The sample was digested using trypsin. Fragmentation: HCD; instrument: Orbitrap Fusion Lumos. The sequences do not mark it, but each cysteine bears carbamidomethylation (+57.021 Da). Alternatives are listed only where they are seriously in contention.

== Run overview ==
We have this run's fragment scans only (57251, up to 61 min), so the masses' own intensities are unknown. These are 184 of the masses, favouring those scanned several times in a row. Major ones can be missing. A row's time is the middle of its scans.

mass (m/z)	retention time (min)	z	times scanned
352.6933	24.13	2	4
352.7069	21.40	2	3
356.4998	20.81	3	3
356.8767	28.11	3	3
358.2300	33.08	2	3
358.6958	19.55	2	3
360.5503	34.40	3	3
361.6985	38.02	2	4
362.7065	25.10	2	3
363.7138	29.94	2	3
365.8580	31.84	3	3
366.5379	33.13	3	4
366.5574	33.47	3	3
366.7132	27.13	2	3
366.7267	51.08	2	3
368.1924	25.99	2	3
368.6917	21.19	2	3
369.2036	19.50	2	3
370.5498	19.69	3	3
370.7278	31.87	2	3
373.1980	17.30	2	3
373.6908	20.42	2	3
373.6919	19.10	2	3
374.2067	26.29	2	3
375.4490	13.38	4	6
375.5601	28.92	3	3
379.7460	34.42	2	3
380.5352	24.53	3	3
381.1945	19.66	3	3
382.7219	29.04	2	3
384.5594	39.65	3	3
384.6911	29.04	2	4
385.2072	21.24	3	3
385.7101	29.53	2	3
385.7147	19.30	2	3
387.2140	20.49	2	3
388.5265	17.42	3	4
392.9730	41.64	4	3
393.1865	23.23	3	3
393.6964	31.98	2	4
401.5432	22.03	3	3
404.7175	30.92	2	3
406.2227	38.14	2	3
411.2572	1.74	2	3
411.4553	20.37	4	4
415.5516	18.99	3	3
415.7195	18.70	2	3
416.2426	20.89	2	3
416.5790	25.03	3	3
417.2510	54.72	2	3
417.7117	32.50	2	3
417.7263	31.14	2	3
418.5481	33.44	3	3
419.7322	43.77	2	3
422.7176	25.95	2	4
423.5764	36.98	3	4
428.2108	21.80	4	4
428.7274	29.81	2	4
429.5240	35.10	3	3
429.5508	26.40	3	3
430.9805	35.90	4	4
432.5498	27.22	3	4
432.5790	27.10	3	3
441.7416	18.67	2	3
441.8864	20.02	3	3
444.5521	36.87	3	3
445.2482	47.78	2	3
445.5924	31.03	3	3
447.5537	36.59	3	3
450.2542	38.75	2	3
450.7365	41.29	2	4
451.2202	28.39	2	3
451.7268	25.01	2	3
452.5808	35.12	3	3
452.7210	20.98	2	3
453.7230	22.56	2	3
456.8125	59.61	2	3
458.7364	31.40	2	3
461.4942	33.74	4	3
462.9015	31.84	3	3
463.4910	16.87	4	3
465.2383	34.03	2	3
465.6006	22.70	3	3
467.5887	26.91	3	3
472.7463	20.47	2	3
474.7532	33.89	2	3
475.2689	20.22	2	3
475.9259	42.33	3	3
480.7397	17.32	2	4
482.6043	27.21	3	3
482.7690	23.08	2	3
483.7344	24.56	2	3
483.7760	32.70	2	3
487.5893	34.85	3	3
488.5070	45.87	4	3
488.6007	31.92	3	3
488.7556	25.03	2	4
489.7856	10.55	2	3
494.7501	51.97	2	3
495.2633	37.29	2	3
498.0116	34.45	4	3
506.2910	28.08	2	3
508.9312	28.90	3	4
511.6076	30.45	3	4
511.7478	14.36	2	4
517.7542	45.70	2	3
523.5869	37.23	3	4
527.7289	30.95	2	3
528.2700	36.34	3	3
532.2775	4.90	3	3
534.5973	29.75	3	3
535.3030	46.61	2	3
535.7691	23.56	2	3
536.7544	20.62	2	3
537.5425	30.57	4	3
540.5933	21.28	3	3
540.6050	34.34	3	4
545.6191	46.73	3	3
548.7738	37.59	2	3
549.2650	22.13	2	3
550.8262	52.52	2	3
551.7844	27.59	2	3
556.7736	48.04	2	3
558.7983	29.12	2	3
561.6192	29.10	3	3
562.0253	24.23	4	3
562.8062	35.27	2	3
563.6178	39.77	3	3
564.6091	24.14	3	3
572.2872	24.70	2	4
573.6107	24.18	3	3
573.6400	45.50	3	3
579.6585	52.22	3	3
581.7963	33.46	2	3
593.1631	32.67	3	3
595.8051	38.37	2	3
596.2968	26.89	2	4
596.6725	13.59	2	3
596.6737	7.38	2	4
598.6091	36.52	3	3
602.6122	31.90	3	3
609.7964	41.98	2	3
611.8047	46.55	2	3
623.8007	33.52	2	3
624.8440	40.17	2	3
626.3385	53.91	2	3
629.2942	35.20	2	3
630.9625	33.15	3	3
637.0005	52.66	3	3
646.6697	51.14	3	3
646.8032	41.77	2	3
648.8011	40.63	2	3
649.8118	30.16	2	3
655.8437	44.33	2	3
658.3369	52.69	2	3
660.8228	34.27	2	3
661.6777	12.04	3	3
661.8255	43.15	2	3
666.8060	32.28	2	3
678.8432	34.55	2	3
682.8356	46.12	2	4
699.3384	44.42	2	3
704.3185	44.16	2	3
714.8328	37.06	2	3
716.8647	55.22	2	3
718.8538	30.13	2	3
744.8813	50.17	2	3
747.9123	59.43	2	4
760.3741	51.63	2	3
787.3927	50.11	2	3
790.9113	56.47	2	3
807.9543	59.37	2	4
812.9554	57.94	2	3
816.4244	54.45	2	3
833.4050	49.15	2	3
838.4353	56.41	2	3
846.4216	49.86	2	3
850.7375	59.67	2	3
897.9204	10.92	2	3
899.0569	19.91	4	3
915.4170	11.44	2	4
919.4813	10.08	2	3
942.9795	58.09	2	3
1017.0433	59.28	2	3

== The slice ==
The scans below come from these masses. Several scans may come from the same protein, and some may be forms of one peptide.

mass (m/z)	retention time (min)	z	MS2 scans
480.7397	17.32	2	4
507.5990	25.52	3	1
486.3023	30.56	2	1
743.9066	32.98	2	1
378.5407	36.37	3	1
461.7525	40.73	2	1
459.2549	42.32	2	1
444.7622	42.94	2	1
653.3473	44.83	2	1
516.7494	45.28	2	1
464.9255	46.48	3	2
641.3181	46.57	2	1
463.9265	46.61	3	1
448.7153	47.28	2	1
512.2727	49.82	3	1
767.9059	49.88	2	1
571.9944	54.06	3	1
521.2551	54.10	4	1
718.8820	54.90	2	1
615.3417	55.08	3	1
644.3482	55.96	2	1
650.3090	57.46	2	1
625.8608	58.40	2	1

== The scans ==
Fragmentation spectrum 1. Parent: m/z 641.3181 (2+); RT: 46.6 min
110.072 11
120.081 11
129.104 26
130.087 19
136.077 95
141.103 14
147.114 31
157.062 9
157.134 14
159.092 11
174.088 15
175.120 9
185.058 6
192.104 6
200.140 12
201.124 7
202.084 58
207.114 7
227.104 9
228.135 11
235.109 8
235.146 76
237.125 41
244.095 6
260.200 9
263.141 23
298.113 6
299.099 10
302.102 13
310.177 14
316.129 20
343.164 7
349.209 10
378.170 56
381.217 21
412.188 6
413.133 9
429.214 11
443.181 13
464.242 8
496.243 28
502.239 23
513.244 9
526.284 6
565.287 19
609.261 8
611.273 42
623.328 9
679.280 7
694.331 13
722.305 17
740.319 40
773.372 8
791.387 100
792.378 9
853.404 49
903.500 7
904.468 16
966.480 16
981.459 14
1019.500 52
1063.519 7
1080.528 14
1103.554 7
Fragment assignments:
y1 +K: 147.11
y3 +TT: 349.21
y4 +D: 464.24
y5 +T: 565.29
y6 +E: 694.33
y7 +P: 791.39
y8 +L: 904.47
y9 +D: 1019.50
b2 +YV: 263.14
b3 +D: 378.17
y1-H2O: 129.10
y1-NH3: 130.09
y7-H2O: 773.37
a2: 235.15
int PE: 227.10
int PETD: 443.18
immonium Y: 136.08
Peptide: YVDLPETDTTK (99%)

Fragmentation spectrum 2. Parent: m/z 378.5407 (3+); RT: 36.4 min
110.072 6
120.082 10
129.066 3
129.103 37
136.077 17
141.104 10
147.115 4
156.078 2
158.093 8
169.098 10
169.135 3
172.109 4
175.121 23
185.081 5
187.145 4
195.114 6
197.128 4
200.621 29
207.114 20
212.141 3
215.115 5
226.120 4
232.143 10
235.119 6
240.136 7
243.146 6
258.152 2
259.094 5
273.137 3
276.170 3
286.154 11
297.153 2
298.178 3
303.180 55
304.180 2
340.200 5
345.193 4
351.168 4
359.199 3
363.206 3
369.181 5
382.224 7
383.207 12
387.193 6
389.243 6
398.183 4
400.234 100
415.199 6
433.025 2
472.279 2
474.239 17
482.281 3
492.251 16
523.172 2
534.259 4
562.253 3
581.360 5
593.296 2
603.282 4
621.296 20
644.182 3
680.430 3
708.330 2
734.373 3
Fragment assignments:
y1 +R: 175.12
y2 +G: 232.14
y3 +A: 303.18
y4 +P: 400.23
y4 2+: 200.62
b3 +SFK: 363.21
b4 +Q[Deamidated]: 492.25
b5 +E: 621.30
b6 +I: 734.37
y1-NH3: 158.09
y2-NH3: 215.12
y3-NH3: 286.15
y4-H2O: 382.22
y4-NH3: 383.21
b3-H2O: 345.19
b4-H2O: 474.24
b5-H2O: 603.28
a2: 207.11
a5: 593.30
int AG: 129.07
int PA-CO: 141.10
int PA: 169.10
int PAG: 226.12
int Q[Deamidated]E: 259.09
int KQ[Deamidated]E-H2O: 369.18
int KQ[Deamidated]E: 387.19
int FKQ[Deamidated]E: 534.26
immonium F: 120.08
Peptide: SFKQ[Deamidated]EIPAGR (99%)

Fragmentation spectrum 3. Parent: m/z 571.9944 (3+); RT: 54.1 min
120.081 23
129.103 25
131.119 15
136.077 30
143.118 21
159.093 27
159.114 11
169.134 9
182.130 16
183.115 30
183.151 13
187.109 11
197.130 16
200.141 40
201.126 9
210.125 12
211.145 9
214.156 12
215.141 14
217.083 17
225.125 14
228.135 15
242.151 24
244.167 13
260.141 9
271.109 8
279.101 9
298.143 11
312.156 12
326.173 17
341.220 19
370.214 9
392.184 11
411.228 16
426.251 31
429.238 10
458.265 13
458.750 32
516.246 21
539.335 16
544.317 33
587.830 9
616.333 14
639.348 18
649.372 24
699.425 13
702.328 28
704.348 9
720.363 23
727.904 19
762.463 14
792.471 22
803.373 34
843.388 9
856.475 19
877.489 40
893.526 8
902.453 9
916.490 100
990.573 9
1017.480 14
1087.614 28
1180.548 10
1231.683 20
Fragment assignments:
y2 +PK: 244.17
y5 +YNK: 649.37
y6 +L: 762.46
y7 +D: 877.49
y8 +I: 990.57
y9 +P: 1087.61
y9 2+: 544.32
y10 2+ +S: 587.83
y11 +G: 1231.68
y11 2+: 616.33
b2 +IQ: 242.15
b3 +Q: 370.21
y1-H2O: 129.10
y13-H2O 2+: 727.90
b2-NH3: 225.13
a2: 214.16
int PID: 326.17
int DLY: 392.18
immonium Y: 136.08
Peptide: IQQIGSPIDLYNKPK (99%)

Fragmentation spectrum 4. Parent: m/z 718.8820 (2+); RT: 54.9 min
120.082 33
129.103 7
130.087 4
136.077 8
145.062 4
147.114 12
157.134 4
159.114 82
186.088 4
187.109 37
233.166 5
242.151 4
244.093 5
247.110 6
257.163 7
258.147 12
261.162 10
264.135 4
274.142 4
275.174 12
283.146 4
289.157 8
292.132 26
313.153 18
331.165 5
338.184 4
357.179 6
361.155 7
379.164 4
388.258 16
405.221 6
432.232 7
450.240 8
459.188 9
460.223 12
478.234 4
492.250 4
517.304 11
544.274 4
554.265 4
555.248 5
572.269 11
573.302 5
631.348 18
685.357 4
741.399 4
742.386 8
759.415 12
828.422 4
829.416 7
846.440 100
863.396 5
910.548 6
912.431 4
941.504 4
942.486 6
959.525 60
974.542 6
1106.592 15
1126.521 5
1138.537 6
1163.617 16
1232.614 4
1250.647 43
Fragment assignments:
y1 +K: 147.11
y2 +Q: 275.17
y3 +L: 388.26
y4 +E: 517.30
y5 +N: 631.35
y7 +SQ: 846.44
y8 +L: 959.53
y9 +F: 1106.59
y10 +G: 1163.62
y11 +S: 1250.65
b2 +SV: 187.11
b3 +S: 274.14
b4 +G: 331.17
b5 +F: 478.23
y1-H2O: 129.10
y1-NH3: 130.09
y2-H2O: 257.16
y2-NH3: 258.15
y6-H2O: 741.40
y6-NH3: 742.39
y7-H2O: 828.42
y7-NH3: 829.42
b4-H2O: 313.15
b5-H2O: 460.22
a2: 159.11
a5: 450.24
int SG: 145.06
int FL-CO: 233.17
int LQ: 242.15
int NE: 244.09
int FL: 261.16
int SGF: 292.13
int NEL: 357.18
int SQNE: 459.19
immonium F: 120.08
Peptide: SVSGFLSQNELQK (99%)

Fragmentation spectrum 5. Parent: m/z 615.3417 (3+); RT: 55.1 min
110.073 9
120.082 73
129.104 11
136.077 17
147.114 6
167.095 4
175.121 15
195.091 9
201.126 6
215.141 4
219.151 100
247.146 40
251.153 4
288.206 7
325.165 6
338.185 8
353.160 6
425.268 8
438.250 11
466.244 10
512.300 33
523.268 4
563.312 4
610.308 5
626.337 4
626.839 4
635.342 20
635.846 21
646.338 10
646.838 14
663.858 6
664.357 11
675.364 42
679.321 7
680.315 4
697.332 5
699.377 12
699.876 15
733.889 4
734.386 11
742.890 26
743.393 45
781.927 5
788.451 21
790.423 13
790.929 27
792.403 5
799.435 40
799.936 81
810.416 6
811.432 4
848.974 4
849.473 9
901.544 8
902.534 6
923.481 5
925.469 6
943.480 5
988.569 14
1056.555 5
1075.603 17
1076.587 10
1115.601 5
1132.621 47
Fragment assignments:
y1 +R: 175.12
y2 +L: 288.21
y3 +H: 425.27
y4 +S: 512.30
y5 +Y: 675.36
y5 2+: 338.19
y6 +L: 788.45
y7 +L: 901.54
y8 +S: 988.57
y9 +S: 1075.60
y10 +G: 1132.62
y11 2+ +H: 635.34
y12 2+ +G: 663.86
y13 2+ +A: 699.38
y14 2+ +S: 742.89
y15 2+ +L: 799.44
y16 2+ +V: 848.97
b2 +FV: 247.15
b10: 943.48
b11 +L: 1056.56
y10-NH3: 1115.60
y11-H2O 2+: 626.34
y11-NH3 2+: 626.84
y14-H2O 2+: 733.89
y14-NH3 2+: 734.39
y15-H2O 2+: 790.42
y15-NH3 2+: 790.93
b10-H2O: 925.47
a2: 219.15
int GH-CO: 167.10
int GH: 195.09
int LS: 201.13
int HL: 251.15
int SAGH: 353.16
immonium H: 110.07
immonium F: 120.08
immonium Y: 136.08
y11 2+ isotope: 635.85
y13 2+ isotope: 699.88
y14 2+ isotope: 743.39
Peptide: FVLSAGHGSSLLYSHLR (90%)

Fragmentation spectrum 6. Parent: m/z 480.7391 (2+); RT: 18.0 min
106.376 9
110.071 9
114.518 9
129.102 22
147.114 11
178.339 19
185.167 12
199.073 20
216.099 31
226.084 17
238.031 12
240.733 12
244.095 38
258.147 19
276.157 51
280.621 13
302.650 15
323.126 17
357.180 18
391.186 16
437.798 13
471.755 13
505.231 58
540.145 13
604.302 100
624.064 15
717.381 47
Fragment assignments:
y1 +K: 147.11
y2 +E: 276.16
y3 +D: 391.19
y4 +N: 505.23
y5 +V: 604.30
y5 2+: 302.65
y6 +I: 717.38
b2 +NE: 244.10
b3 +I: 357.18
y1-H2O: 129.10
y2-H2O: 258.15
b2-H2O: 226.08
a2: 216.10
Peptide: NEIVNDEK (99%)

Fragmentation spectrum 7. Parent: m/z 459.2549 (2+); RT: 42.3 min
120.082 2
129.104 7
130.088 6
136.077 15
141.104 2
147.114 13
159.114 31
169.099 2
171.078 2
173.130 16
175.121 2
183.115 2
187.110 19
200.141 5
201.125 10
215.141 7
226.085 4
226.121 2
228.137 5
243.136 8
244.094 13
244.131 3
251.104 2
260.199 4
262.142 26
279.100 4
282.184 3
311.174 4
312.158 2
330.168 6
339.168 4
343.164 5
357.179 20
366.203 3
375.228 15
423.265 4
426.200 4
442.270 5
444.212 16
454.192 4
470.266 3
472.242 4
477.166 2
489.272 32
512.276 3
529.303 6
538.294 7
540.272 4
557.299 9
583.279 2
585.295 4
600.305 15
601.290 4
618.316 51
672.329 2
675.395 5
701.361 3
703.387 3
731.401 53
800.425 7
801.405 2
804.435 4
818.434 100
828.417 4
Fragment assignments:
y1 +K: 147.11
y2 +D: 262.14
y3 +I: 375.23
y4 +N: 489.27
y5 +E: 618.32
y6 +I: 731.40
y6 2+: 366.20
y7 +S: 818.43
b2 +VS: 187.11
y1-H2O: 129.10
y1-NH3: 130.09
y2-H2O: 244.13
y4-NH3: 472.24
y5-H2O: 600.31
y5-NH3: 601.29
y7-H2O: 800.43
y7-NH3: 801.41
b2-H2O: 169.10
b3-H2O: 282.18
a2: 159.11
int SI-CO: 173.13
int SI-H2O: 183.12
int NI-CO: 200.14
int SI: 201.13
int IE-CO: 215.14
int EN-H2O: 226.09
int NI: 228.14
int IE: 243.14
int EN: 244.09
int SIE-H2O: 312.16
int SIE: 330.17
int IEN-H2O: 339.17
int NID: 343.16
int IEN: 357.18
int SIEN: 444.21
int IENI: 470.27
Peptide: VSIENIDK (99%)

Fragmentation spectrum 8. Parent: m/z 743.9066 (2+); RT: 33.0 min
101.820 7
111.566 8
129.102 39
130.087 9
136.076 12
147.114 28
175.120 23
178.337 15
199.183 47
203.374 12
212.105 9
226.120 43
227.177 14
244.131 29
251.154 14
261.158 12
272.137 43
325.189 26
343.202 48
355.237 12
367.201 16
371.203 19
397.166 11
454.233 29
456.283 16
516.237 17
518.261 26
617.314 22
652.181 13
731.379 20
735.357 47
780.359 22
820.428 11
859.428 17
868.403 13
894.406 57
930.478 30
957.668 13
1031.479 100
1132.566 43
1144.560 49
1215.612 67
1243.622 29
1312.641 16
Fragment assignments:
y1 +K: 147.11
y2 +N: 261.16
y4 +EQ: 518.26
y6 +NV: 731.38
y7 +Q: 859.43
y8 +A: 930.48
y10 +TT: 1132.57
b2 +II: 227.18
b3 +Q: 355.24
b4 +T: 456.28
y1-H2O: 129.10
y1-NH3: 130.09
y2-NH3: 244.13
a2: 199.18
int IQT-H2O: 325.19
int IQT: 343.20
Peptide: IIQTTAQNVEQNK (99%)

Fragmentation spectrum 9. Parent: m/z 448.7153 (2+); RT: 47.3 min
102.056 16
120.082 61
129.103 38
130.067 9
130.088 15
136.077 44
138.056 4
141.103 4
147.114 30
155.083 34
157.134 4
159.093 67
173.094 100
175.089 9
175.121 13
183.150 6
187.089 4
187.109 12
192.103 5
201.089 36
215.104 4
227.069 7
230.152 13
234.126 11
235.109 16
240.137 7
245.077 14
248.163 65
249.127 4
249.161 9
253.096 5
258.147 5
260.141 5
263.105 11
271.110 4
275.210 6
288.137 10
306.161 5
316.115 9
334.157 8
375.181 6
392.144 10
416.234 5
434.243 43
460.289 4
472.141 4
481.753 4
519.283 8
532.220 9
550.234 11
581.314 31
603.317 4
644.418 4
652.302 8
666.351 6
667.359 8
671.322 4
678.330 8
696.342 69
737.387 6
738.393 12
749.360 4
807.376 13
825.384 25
Fragment assignments:
y1 +K: 147.11
y2 +T: 248.16
y3 +W: 434.24
y4 +F: 581.31
y5 +D: 696.34
y6 +E: 825.38
b2 +AE: 201.09
b3 +D: 316.12
y1-H2O: 129.10
y1-NH3: 130.09
y2-H2O: 230.15
y3-H2O: 416.23
y5-H2O: 678.33
y6-H2O: 807.38
a2: 173.09
int ED-H2O: 227.07
int DF-CO: 235.11
int ED: 245.08
int WT-CO: 260.14
int DF: 263.11
int WT: 288.14
int FW-CO: 306.16
int FW: 334.16
int DFWT: 550.23
immonium E: 102.06
immonium F: 120.08
immonium W: 159.09
Peptide: AEDFWTK (99%)

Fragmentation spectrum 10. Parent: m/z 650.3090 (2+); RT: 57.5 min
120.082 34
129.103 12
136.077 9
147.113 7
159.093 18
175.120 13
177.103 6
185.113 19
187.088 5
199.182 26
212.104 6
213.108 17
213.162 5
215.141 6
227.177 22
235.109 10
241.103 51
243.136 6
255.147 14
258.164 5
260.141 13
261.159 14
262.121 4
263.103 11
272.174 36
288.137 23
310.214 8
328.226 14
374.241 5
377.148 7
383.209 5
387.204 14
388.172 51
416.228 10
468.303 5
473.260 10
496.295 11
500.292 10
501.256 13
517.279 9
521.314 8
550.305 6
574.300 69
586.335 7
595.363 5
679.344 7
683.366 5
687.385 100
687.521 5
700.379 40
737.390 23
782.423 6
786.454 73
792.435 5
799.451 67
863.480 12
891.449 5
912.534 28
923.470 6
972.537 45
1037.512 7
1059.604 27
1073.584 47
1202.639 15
Fragment assignments:
y1 +K: 147.11
y2 +N: 261.16
y3 +L: 374.24
y4 +F: 521.31
y6 +SE: 737.39
y7 +W: 923.47
y8 +N: 1037.51
b2 +FD: 263.10
b3 +N: 377.15
y1-H2O: 129.10
a2: 235.11
immonium F: 120.08
immonium W: 159.09
Peptide: FDNWSEFLNK (90%)

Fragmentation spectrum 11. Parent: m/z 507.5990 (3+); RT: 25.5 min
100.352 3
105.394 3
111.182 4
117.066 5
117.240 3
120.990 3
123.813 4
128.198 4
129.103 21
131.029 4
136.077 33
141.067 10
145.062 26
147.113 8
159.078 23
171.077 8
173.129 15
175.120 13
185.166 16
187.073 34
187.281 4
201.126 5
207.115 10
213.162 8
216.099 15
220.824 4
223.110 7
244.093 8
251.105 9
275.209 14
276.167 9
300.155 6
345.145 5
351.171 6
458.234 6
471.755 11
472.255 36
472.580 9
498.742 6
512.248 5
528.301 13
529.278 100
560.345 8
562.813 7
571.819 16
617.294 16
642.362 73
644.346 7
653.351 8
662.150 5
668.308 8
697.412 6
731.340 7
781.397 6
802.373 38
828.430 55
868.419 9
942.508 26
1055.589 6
Fragment assignments:
y1 +K: 147.11
y2 +K: 275.21
y5 +GID: 560.35
y6 +H: 697.41
y9 +GST: 942.51
y9 2+: 471.76
y10 +I: 1055.59
y10 2+: 528.30
y11 2+ +S: 571.82
y12 2+ +Y: 653.35
b2 +SG: 145.06
b3 +A: 216.10
y1-H2O: 129.10
y11-H2O 2+: 562.81
y12-H2O 2+: 644.35
a2: 117.07
immonium Y: 136.08
Peptide: SGAYSIGSTHGIDKK (99%)

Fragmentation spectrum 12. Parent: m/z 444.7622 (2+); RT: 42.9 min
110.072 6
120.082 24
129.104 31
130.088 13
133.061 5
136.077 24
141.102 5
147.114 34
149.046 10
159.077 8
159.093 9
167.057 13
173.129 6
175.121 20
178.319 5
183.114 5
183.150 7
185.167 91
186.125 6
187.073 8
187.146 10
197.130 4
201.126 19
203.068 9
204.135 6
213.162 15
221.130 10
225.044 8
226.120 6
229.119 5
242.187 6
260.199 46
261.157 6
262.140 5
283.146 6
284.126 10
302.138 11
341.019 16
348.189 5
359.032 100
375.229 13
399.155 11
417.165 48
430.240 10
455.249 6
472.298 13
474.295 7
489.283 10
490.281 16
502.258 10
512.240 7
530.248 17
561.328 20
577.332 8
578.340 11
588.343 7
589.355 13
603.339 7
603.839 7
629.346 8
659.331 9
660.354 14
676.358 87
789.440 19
Fragment assignments:
y1 +K: 147.11
y3 +EV: 375.23
y4 +V: 474.30
y5 +N: 588.34
y1-H2O: 129.10
y1-NH3: 130.09
Peptide: TAKNVEVK (55%)

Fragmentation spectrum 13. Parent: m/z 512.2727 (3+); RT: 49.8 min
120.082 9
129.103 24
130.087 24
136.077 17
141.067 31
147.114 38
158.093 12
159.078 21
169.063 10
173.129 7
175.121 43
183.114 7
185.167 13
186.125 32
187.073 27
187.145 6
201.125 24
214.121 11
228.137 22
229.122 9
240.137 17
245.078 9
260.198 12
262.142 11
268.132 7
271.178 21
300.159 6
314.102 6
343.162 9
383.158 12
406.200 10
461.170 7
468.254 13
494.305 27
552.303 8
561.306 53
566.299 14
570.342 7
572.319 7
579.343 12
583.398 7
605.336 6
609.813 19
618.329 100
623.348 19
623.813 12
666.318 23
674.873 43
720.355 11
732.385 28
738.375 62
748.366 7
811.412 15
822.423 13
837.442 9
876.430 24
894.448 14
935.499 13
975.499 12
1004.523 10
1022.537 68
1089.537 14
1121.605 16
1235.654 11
Fragment assignments:
y1 +K: 147.11
y2 +D: 262.14
y4 +GS: 406.20
y6 +PY: 666.32
y7 +R: 822.42
y8 +L: 935.50
y8 2+: 468.25
y9 +S: 1022.54
y10 +V: 1121.61
y10 2+: 561.31
y11 +N: 1235.65
y11 2+: 618.33
y12 2+ +I: 674.87
y13 2+ +D: 732.39
b2 +AD: 187.07
b3 +I: 300.16
y1-H2O: 129.10
y1-NH3: 130.09
y9-H2O: 1004.52
y10-H2O 2+: 552.30
y11-NH3 2+: 609.81
b2-H2O: 169.06
a2: 159.08
int SL-CO: 173.13
int SL-H2O: 183.11
int NV-CO: 186.13
int SL: 201.13
int NV: 214.12
int IN: 228.14
int DI: 229.12
int DIN: 343.16
immonium Y: 136.08
Peptide: ADINVSLRPYGSDK (99%)

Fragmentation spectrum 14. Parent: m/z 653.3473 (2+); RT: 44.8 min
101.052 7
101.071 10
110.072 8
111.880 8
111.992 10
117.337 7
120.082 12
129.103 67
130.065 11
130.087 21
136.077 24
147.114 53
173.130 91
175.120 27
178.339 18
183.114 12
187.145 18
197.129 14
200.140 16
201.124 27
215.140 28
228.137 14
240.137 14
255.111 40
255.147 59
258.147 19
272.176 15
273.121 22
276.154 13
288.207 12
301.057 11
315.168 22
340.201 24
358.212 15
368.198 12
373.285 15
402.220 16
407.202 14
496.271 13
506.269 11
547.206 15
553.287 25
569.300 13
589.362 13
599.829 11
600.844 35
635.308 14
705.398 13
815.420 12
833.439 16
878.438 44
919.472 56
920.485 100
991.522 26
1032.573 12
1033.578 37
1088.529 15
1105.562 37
Fragment assignments:
y1 +K: 147.11
y2 +E: 276.15
y3 +M: 407.20
y4 +V: 506.27
y5 +E: 635.31
y7 +DK: 878.44
y8 +L: 991.52
y8 2+: 496.27
y9 +N: 1105.56
y9 2+: 553.29
b2 +SI: 201.12
b3 +N: 315.17
y1-H2O: 129.10
y1-NH3: 130.09
y2-H2O: 258.15
y9-NH3: 1088.53
b2-H2O: 183.11
a2: 173.13
Peptide: SINLDKEVMEK (99%)

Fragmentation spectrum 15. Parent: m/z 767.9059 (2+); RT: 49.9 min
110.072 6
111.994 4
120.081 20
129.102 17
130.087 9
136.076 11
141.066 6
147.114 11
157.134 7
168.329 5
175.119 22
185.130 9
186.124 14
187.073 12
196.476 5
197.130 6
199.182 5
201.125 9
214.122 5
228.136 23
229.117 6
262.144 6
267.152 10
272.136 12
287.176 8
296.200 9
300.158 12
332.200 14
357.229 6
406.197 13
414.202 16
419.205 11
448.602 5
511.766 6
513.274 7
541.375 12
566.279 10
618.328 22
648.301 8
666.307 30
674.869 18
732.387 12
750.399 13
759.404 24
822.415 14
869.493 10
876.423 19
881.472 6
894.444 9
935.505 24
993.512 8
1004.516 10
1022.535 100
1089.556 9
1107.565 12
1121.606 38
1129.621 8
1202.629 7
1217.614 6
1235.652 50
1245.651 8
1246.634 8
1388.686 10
The same neutral mass as scan 13, in a different charge state and at about the same time. Recurring here: scan 13's y7, y8, y9, y10, y11, y11 2+, y12 2+ and y13 2+.
Fragment assignments:
y1 +K: 147.11
y2 +D: 262.14
y4 +GS: 406.20
y6 +PY: 666.31
y7 +R: 822.42
y8 +L: 935.51
y9 +S: 1022.54
y9 2+: 511.77
y10 +V: 1121.61
y11 +N: 1235.65
y11 2+: 618.33
y12 2+ +I: 674.87
y13 2+ +D: 732.39
b2 +AD: 187.07
b3 +I: 300.16
b4 +N: 414.20
b5 +V: 513.27
b8 +SLR: 869.49
b10 +PY: 1129.62
b13 +GSD: 1388.69
y1-H2O: 129.10
y1-NH3: 130.09
y6-H2O: 648.30
y9-H2O: 1004.52
int NV-CO: 186.12
int SL: 201.13
int NV: 214.12
int IN: 228.14
int SLR: 357.23
immonium Y: 136.08
Peptide: ADINVSLRPYGSDK (99%)

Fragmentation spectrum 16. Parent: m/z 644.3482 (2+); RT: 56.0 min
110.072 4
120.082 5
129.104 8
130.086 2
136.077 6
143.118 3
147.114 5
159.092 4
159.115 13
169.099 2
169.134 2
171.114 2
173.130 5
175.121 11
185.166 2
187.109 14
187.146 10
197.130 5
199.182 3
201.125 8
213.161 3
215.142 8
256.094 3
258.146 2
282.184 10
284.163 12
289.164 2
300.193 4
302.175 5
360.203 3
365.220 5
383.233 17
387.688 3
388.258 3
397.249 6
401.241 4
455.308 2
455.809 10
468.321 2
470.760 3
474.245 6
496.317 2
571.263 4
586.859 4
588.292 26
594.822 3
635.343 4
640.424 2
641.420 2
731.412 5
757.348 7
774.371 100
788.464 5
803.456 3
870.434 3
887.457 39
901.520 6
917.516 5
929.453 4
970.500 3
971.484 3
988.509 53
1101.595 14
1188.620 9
Fragment assignments:
y1 +R: 175.12
y2 +N: 289.16
y3 +A: 360.20
y4 +N: 474.25
y5 +N: 588.29
y6 +W: 774.37
y6 2+: 387.69
y7 +I: 887.46
y8 +T: 988.51
y9 +L: 1101.60
y10 +S: 1188.62
y10 2+: 594.82
b2 +VS: 187.11
b3 +L: 300.19
b4 +T: 401.24
y5-NH3: 571.26
y6-NH3: 757.35
y7-NH3: 870.43
y8-H2O: 970.50
y8-NH3: 971.48
b2-H2O: 169.10
b3-H2O: 282.18
b4-H2O: 383.23
b5-H2O: 496.32
a2: 159.12
prec-H2O 2+: 635.34
int SL-CO: 173.13
int LT-CO: 187.15
int LT-H2O: 197.13
int SL: 201.13
int LT: 215.14
int SLT-H2O: 284.16
int SLT: 302.18
immonium W: 159.09
Peptide: VSLTIWNNANR (99%)

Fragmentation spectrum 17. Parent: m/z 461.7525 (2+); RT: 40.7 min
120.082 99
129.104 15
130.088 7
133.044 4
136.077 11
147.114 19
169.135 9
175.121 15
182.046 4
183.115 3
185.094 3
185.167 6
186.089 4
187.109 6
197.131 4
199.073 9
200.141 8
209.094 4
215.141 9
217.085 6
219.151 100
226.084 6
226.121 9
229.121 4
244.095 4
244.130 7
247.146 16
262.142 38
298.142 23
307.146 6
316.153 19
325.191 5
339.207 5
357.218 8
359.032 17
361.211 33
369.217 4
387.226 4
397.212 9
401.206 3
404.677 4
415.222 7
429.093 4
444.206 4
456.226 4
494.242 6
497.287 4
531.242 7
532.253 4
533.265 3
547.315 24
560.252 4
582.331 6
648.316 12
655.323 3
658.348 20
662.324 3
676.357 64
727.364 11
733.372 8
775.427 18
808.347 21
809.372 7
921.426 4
Fragment assignments:
y1 +K: 147.11
y2 +D: 262.14
y3 +V: 361.21
y5 +SV: 547.32
y6 +E: 676.36
y7 +V: 775.43
b2 +FV: 247.15
y1-H2O: 129.10
y1-NH3: 130.09
y2-H2O: 244.13
y6-H2O: 658.35
a2: 219.15
int SV: 187.11
int ES-H2O: 199.07
int ES: 217.09
int VE: 229.12
int VES-H2O: 298.14
int VES: 316.15
int SVVD: 401.21
int VESV: 415.22
immonium F: 120.08
Peptide: FVESVVDK (99%)

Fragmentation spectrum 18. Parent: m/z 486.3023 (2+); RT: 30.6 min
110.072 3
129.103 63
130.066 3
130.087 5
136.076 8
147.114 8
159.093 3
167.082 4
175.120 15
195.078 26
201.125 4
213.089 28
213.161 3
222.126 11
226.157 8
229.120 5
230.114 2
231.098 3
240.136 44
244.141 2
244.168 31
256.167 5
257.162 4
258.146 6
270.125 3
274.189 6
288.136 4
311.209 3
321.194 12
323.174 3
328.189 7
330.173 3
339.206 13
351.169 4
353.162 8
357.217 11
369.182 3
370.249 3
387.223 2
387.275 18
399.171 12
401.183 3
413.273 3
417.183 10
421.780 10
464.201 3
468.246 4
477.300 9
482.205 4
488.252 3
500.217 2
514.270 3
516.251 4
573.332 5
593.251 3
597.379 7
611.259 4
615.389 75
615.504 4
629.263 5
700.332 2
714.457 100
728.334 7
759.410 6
Fragment assignments:
y1 +R: 175.12
y2 +V: 274.19
y3 +I: 387.28
y5 +EV: 615.39
y6 +V: 714.46
y7 2+ +K: 421.78
b2 +EK: 258.15
b3 +V: 357.22
y2-NH3: 257.16
y3-NH3: 370.25
y5-H2O: 597.38
b2-H2O: 240.14
b3-H2O: 339.21
b4-H2O: 468.25
prec-H2O 2+: 477.30
int VE-CO: 201.13
int VI: 213.16
int VE: 229.12
int VEV: 328.19
Peptide: EKVEVIVR (99%)

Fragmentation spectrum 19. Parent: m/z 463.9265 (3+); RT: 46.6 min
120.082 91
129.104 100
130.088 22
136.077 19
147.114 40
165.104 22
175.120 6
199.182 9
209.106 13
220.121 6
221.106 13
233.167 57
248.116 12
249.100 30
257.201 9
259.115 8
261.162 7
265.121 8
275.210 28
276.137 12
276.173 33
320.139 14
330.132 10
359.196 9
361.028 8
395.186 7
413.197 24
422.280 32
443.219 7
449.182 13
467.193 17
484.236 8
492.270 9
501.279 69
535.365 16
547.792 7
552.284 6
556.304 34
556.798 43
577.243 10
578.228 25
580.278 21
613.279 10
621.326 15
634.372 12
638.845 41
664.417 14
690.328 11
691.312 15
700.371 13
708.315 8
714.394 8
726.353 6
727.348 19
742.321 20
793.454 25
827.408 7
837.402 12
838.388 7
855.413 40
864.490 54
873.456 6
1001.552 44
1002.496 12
Fragment assignments:
y1 +K: 147.11
y2 +K: 275.21
y3 +F: 422.28
y4 +I: 535.37
y6 +EE: 793.45
y7 +A: 864.49
y8 +H: 1001.55
y8 2+: 501.28
y10 2+ +FQ: 638.85
b2 +LF: 261.16
b7: 855.41
y1-H2O: 129.10
y1-NH3: 130.09
y2-H2O: 257.20
y8-H2O 2+: 492.27
y9-H2O 2+: 556.30
y9-NH3 2+: 556.80
b7-H2O: 837.40
b7-NH3: 838.39
a2: 233.17
a7: 827.41
int HA: 209.11
int FQ: 276.14
int FK: 276.17
int AEE: 330.13
int FQH: 413.20
int AEEI: 443.22
int HAEE: 467.19
int FQHA: 484.24
immonium F: 120.08
Peptide: LFQHAEEIFKK (99%)

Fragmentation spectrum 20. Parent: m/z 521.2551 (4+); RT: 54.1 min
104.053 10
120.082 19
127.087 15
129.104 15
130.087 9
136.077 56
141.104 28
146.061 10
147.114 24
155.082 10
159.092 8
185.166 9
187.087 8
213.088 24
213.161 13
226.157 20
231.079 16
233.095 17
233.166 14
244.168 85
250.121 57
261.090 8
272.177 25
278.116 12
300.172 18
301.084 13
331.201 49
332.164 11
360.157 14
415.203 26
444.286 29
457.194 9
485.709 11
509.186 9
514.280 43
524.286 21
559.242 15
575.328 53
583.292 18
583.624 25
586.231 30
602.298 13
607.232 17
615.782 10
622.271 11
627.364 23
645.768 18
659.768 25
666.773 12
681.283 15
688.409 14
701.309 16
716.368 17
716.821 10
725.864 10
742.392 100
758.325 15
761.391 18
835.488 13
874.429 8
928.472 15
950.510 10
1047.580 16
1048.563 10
Fragment assignments:
y1 +K: 147.11
y2 +P: 244.17
y3 +S: 331.20
y4 +L: 444.29
y5 +M: 575.33
y6 +I: 688.41
y7 +F: 835.49
y8 +D: 950.51
y9 2+ +P: 524.29
y12 2+ +HEH: 725.86
y13 2+ +A: 761.39
y15 2+ +PE: 874.43
y15 3+: 583.29
y16 3+ +G: 602.30
b2 +NY: 278.12
y1-H2O: 129.10
y1-NH3: 130.09
y2-H2O: 226.16
b2-NH3: 261.09
a2: 250.12
int GP-CO: 127.09
int GP: 155.08
int PD: 213.09
int PDF: 360.16
int PEAHEH: 701.31
immonium M: 104.05
immonium F: 120.08
immonium Y: 136.08
y15 3+ isotope: 583.62
Peptide: NYGPEAHEHPDFIMLSPK (99%)

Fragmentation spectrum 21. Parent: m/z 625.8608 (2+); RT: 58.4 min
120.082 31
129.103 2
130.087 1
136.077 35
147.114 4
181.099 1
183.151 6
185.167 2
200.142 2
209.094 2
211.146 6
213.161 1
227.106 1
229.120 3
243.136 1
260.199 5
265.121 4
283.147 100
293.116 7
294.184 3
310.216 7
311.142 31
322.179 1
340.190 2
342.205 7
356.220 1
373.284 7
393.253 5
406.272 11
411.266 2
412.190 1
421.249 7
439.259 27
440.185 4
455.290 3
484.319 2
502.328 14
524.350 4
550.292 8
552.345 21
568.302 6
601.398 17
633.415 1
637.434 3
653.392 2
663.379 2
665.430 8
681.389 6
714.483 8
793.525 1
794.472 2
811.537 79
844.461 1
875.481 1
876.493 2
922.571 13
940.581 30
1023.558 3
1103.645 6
Fragment assignments:
y1 +K: 147.11
y2 +L: 260.20
y3 +I: 373.28
y4 +E: 502.33
y5 +V: 601.40
y6 +I: 714.48
y7 +P: 811.54
y7 2+: 406.27
y8 +E: 940.58
y9 +Y: 1103.65
b2 +FY: 311.14
b3 +E: 440.19
y1-H2O: 129.10
y1-NH3: 130.09
y4-H2O: 484.32
y7-H2O: 793.53
y8-H2O: 922.57
a2: 283.15
a3: 412.19
int PI-CO: 183.15
int IV-CO: 185.17
int EP-H2O: 209.09
int PI: 211.15
int IV: 213.16
int EP: 227.11
int VE: 229.12
int EI: 243.14
int YE-CO: 265.12
int YE: 293.12
int PIV: 310.22
int EPI-H2O: 322.18
int EPI: 340.19
int IVE: 342.21
int EIL: 356.22
int EPIV: 439.26
int IVEI: 455.29
int PIVEI: 552.35
int PIVEIL: 665.43
immonium F: 120.08
immonium Y: 136.08
Peptide: FYEPIVEILK (99%)

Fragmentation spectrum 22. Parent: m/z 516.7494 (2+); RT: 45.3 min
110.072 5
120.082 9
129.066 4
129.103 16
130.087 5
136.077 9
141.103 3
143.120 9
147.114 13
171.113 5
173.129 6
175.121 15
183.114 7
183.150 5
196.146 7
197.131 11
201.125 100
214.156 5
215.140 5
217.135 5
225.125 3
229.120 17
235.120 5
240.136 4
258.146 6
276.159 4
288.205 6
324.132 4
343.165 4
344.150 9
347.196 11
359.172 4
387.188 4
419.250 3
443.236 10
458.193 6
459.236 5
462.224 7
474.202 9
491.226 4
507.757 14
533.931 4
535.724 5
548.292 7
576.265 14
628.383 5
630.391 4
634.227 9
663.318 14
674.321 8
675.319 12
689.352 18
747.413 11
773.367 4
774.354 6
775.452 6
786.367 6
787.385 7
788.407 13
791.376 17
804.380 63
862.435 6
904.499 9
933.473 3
Fragment assignments:
y1 +K: 147.11
y2 +E: 276.16
y3 +A: 347.20
y4 +D: 462.22
y5 +N: 576.27
y6 +L: 689.35
y7 +D: 804.38
y8 2+ +L: 459.24
b2 +DL: 229.12
b3 +D: 344.15
y1-H2O: 129.10
y1-NH3: 130.09
y2-H2O: 258.15
y7-H2O: 786.37
a2: 201.13
int DLN: 343.17
int DLND: 458.19
Peptide: DLDLNDAEK (99%)

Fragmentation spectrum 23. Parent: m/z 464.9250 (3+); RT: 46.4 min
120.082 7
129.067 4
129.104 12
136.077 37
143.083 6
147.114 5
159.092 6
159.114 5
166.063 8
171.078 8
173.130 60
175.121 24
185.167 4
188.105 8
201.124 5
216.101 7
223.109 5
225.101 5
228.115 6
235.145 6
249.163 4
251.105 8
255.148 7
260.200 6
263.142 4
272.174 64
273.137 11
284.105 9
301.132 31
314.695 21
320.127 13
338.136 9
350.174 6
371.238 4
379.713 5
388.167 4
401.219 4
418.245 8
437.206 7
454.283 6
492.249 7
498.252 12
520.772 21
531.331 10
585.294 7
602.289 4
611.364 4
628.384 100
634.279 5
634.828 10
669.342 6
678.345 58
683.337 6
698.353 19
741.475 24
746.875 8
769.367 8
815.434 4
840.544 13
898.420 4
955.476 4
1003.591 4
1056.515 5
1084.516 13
Fragment assignments:
y1 +R: 175.12
y3 +KD: 418.25
y4 +L: 531.33
y5 +P: 628.38
y5 2+: 314.70
y6 +I: 741.48
y6 2+: 371.24
y7 +V: 840.54
b2 +NT: 216.10
y3-NH3: 401.22
a2: 188.11
int SSY-H2O: 320.13
int SSY: 338.14
int SYV: 350.17
int SSYV: 437.21
immonium Y: 136.08
Peptide: NTSSYVIPLKDR (99%)

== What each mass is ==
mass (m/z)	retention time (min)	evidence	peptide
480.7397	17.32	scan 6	NEIVNDEK
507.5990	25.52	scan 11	SGAYSIGSTHGIDKK
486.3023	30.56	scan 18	EKVEVIVR
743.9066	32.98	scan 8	IIQTTAQNVEQNK
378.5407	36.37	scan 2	SFKQ[Deamidated]EIPAGR
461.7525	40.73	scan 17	FVESVVDK
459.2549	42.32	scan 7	VSIENIDK
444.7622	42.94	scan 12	TAKNVEVK (uncertain)
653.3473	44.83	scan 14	SINLDKEVMEK
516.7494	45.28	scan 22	DLDLNDAEK
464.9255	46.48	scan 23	NTSSYVIPLKDR
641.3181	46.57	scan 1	YVDLPETDTTK
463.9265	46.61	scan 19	LFQHAEEIFKK
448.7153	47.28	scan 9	AEDFWTK
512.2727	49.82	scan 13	ADINVSLRPYGSDK
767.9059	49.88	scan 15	ADINVSLRPYGSDK
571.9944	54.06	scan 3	IQQIGSPIDLYNKPK
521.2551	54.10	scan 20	NYGPEAHEHPDFIMLSPK
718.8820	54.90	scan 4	SVSGFLSQNELQK
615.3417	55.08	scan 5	FVLSAGHGSSLLYSHLR
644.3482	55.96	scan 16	VSLTIWNNANR
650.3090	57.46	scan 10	FDNWSEFLNK
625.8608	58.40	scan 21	FYEPIVEILK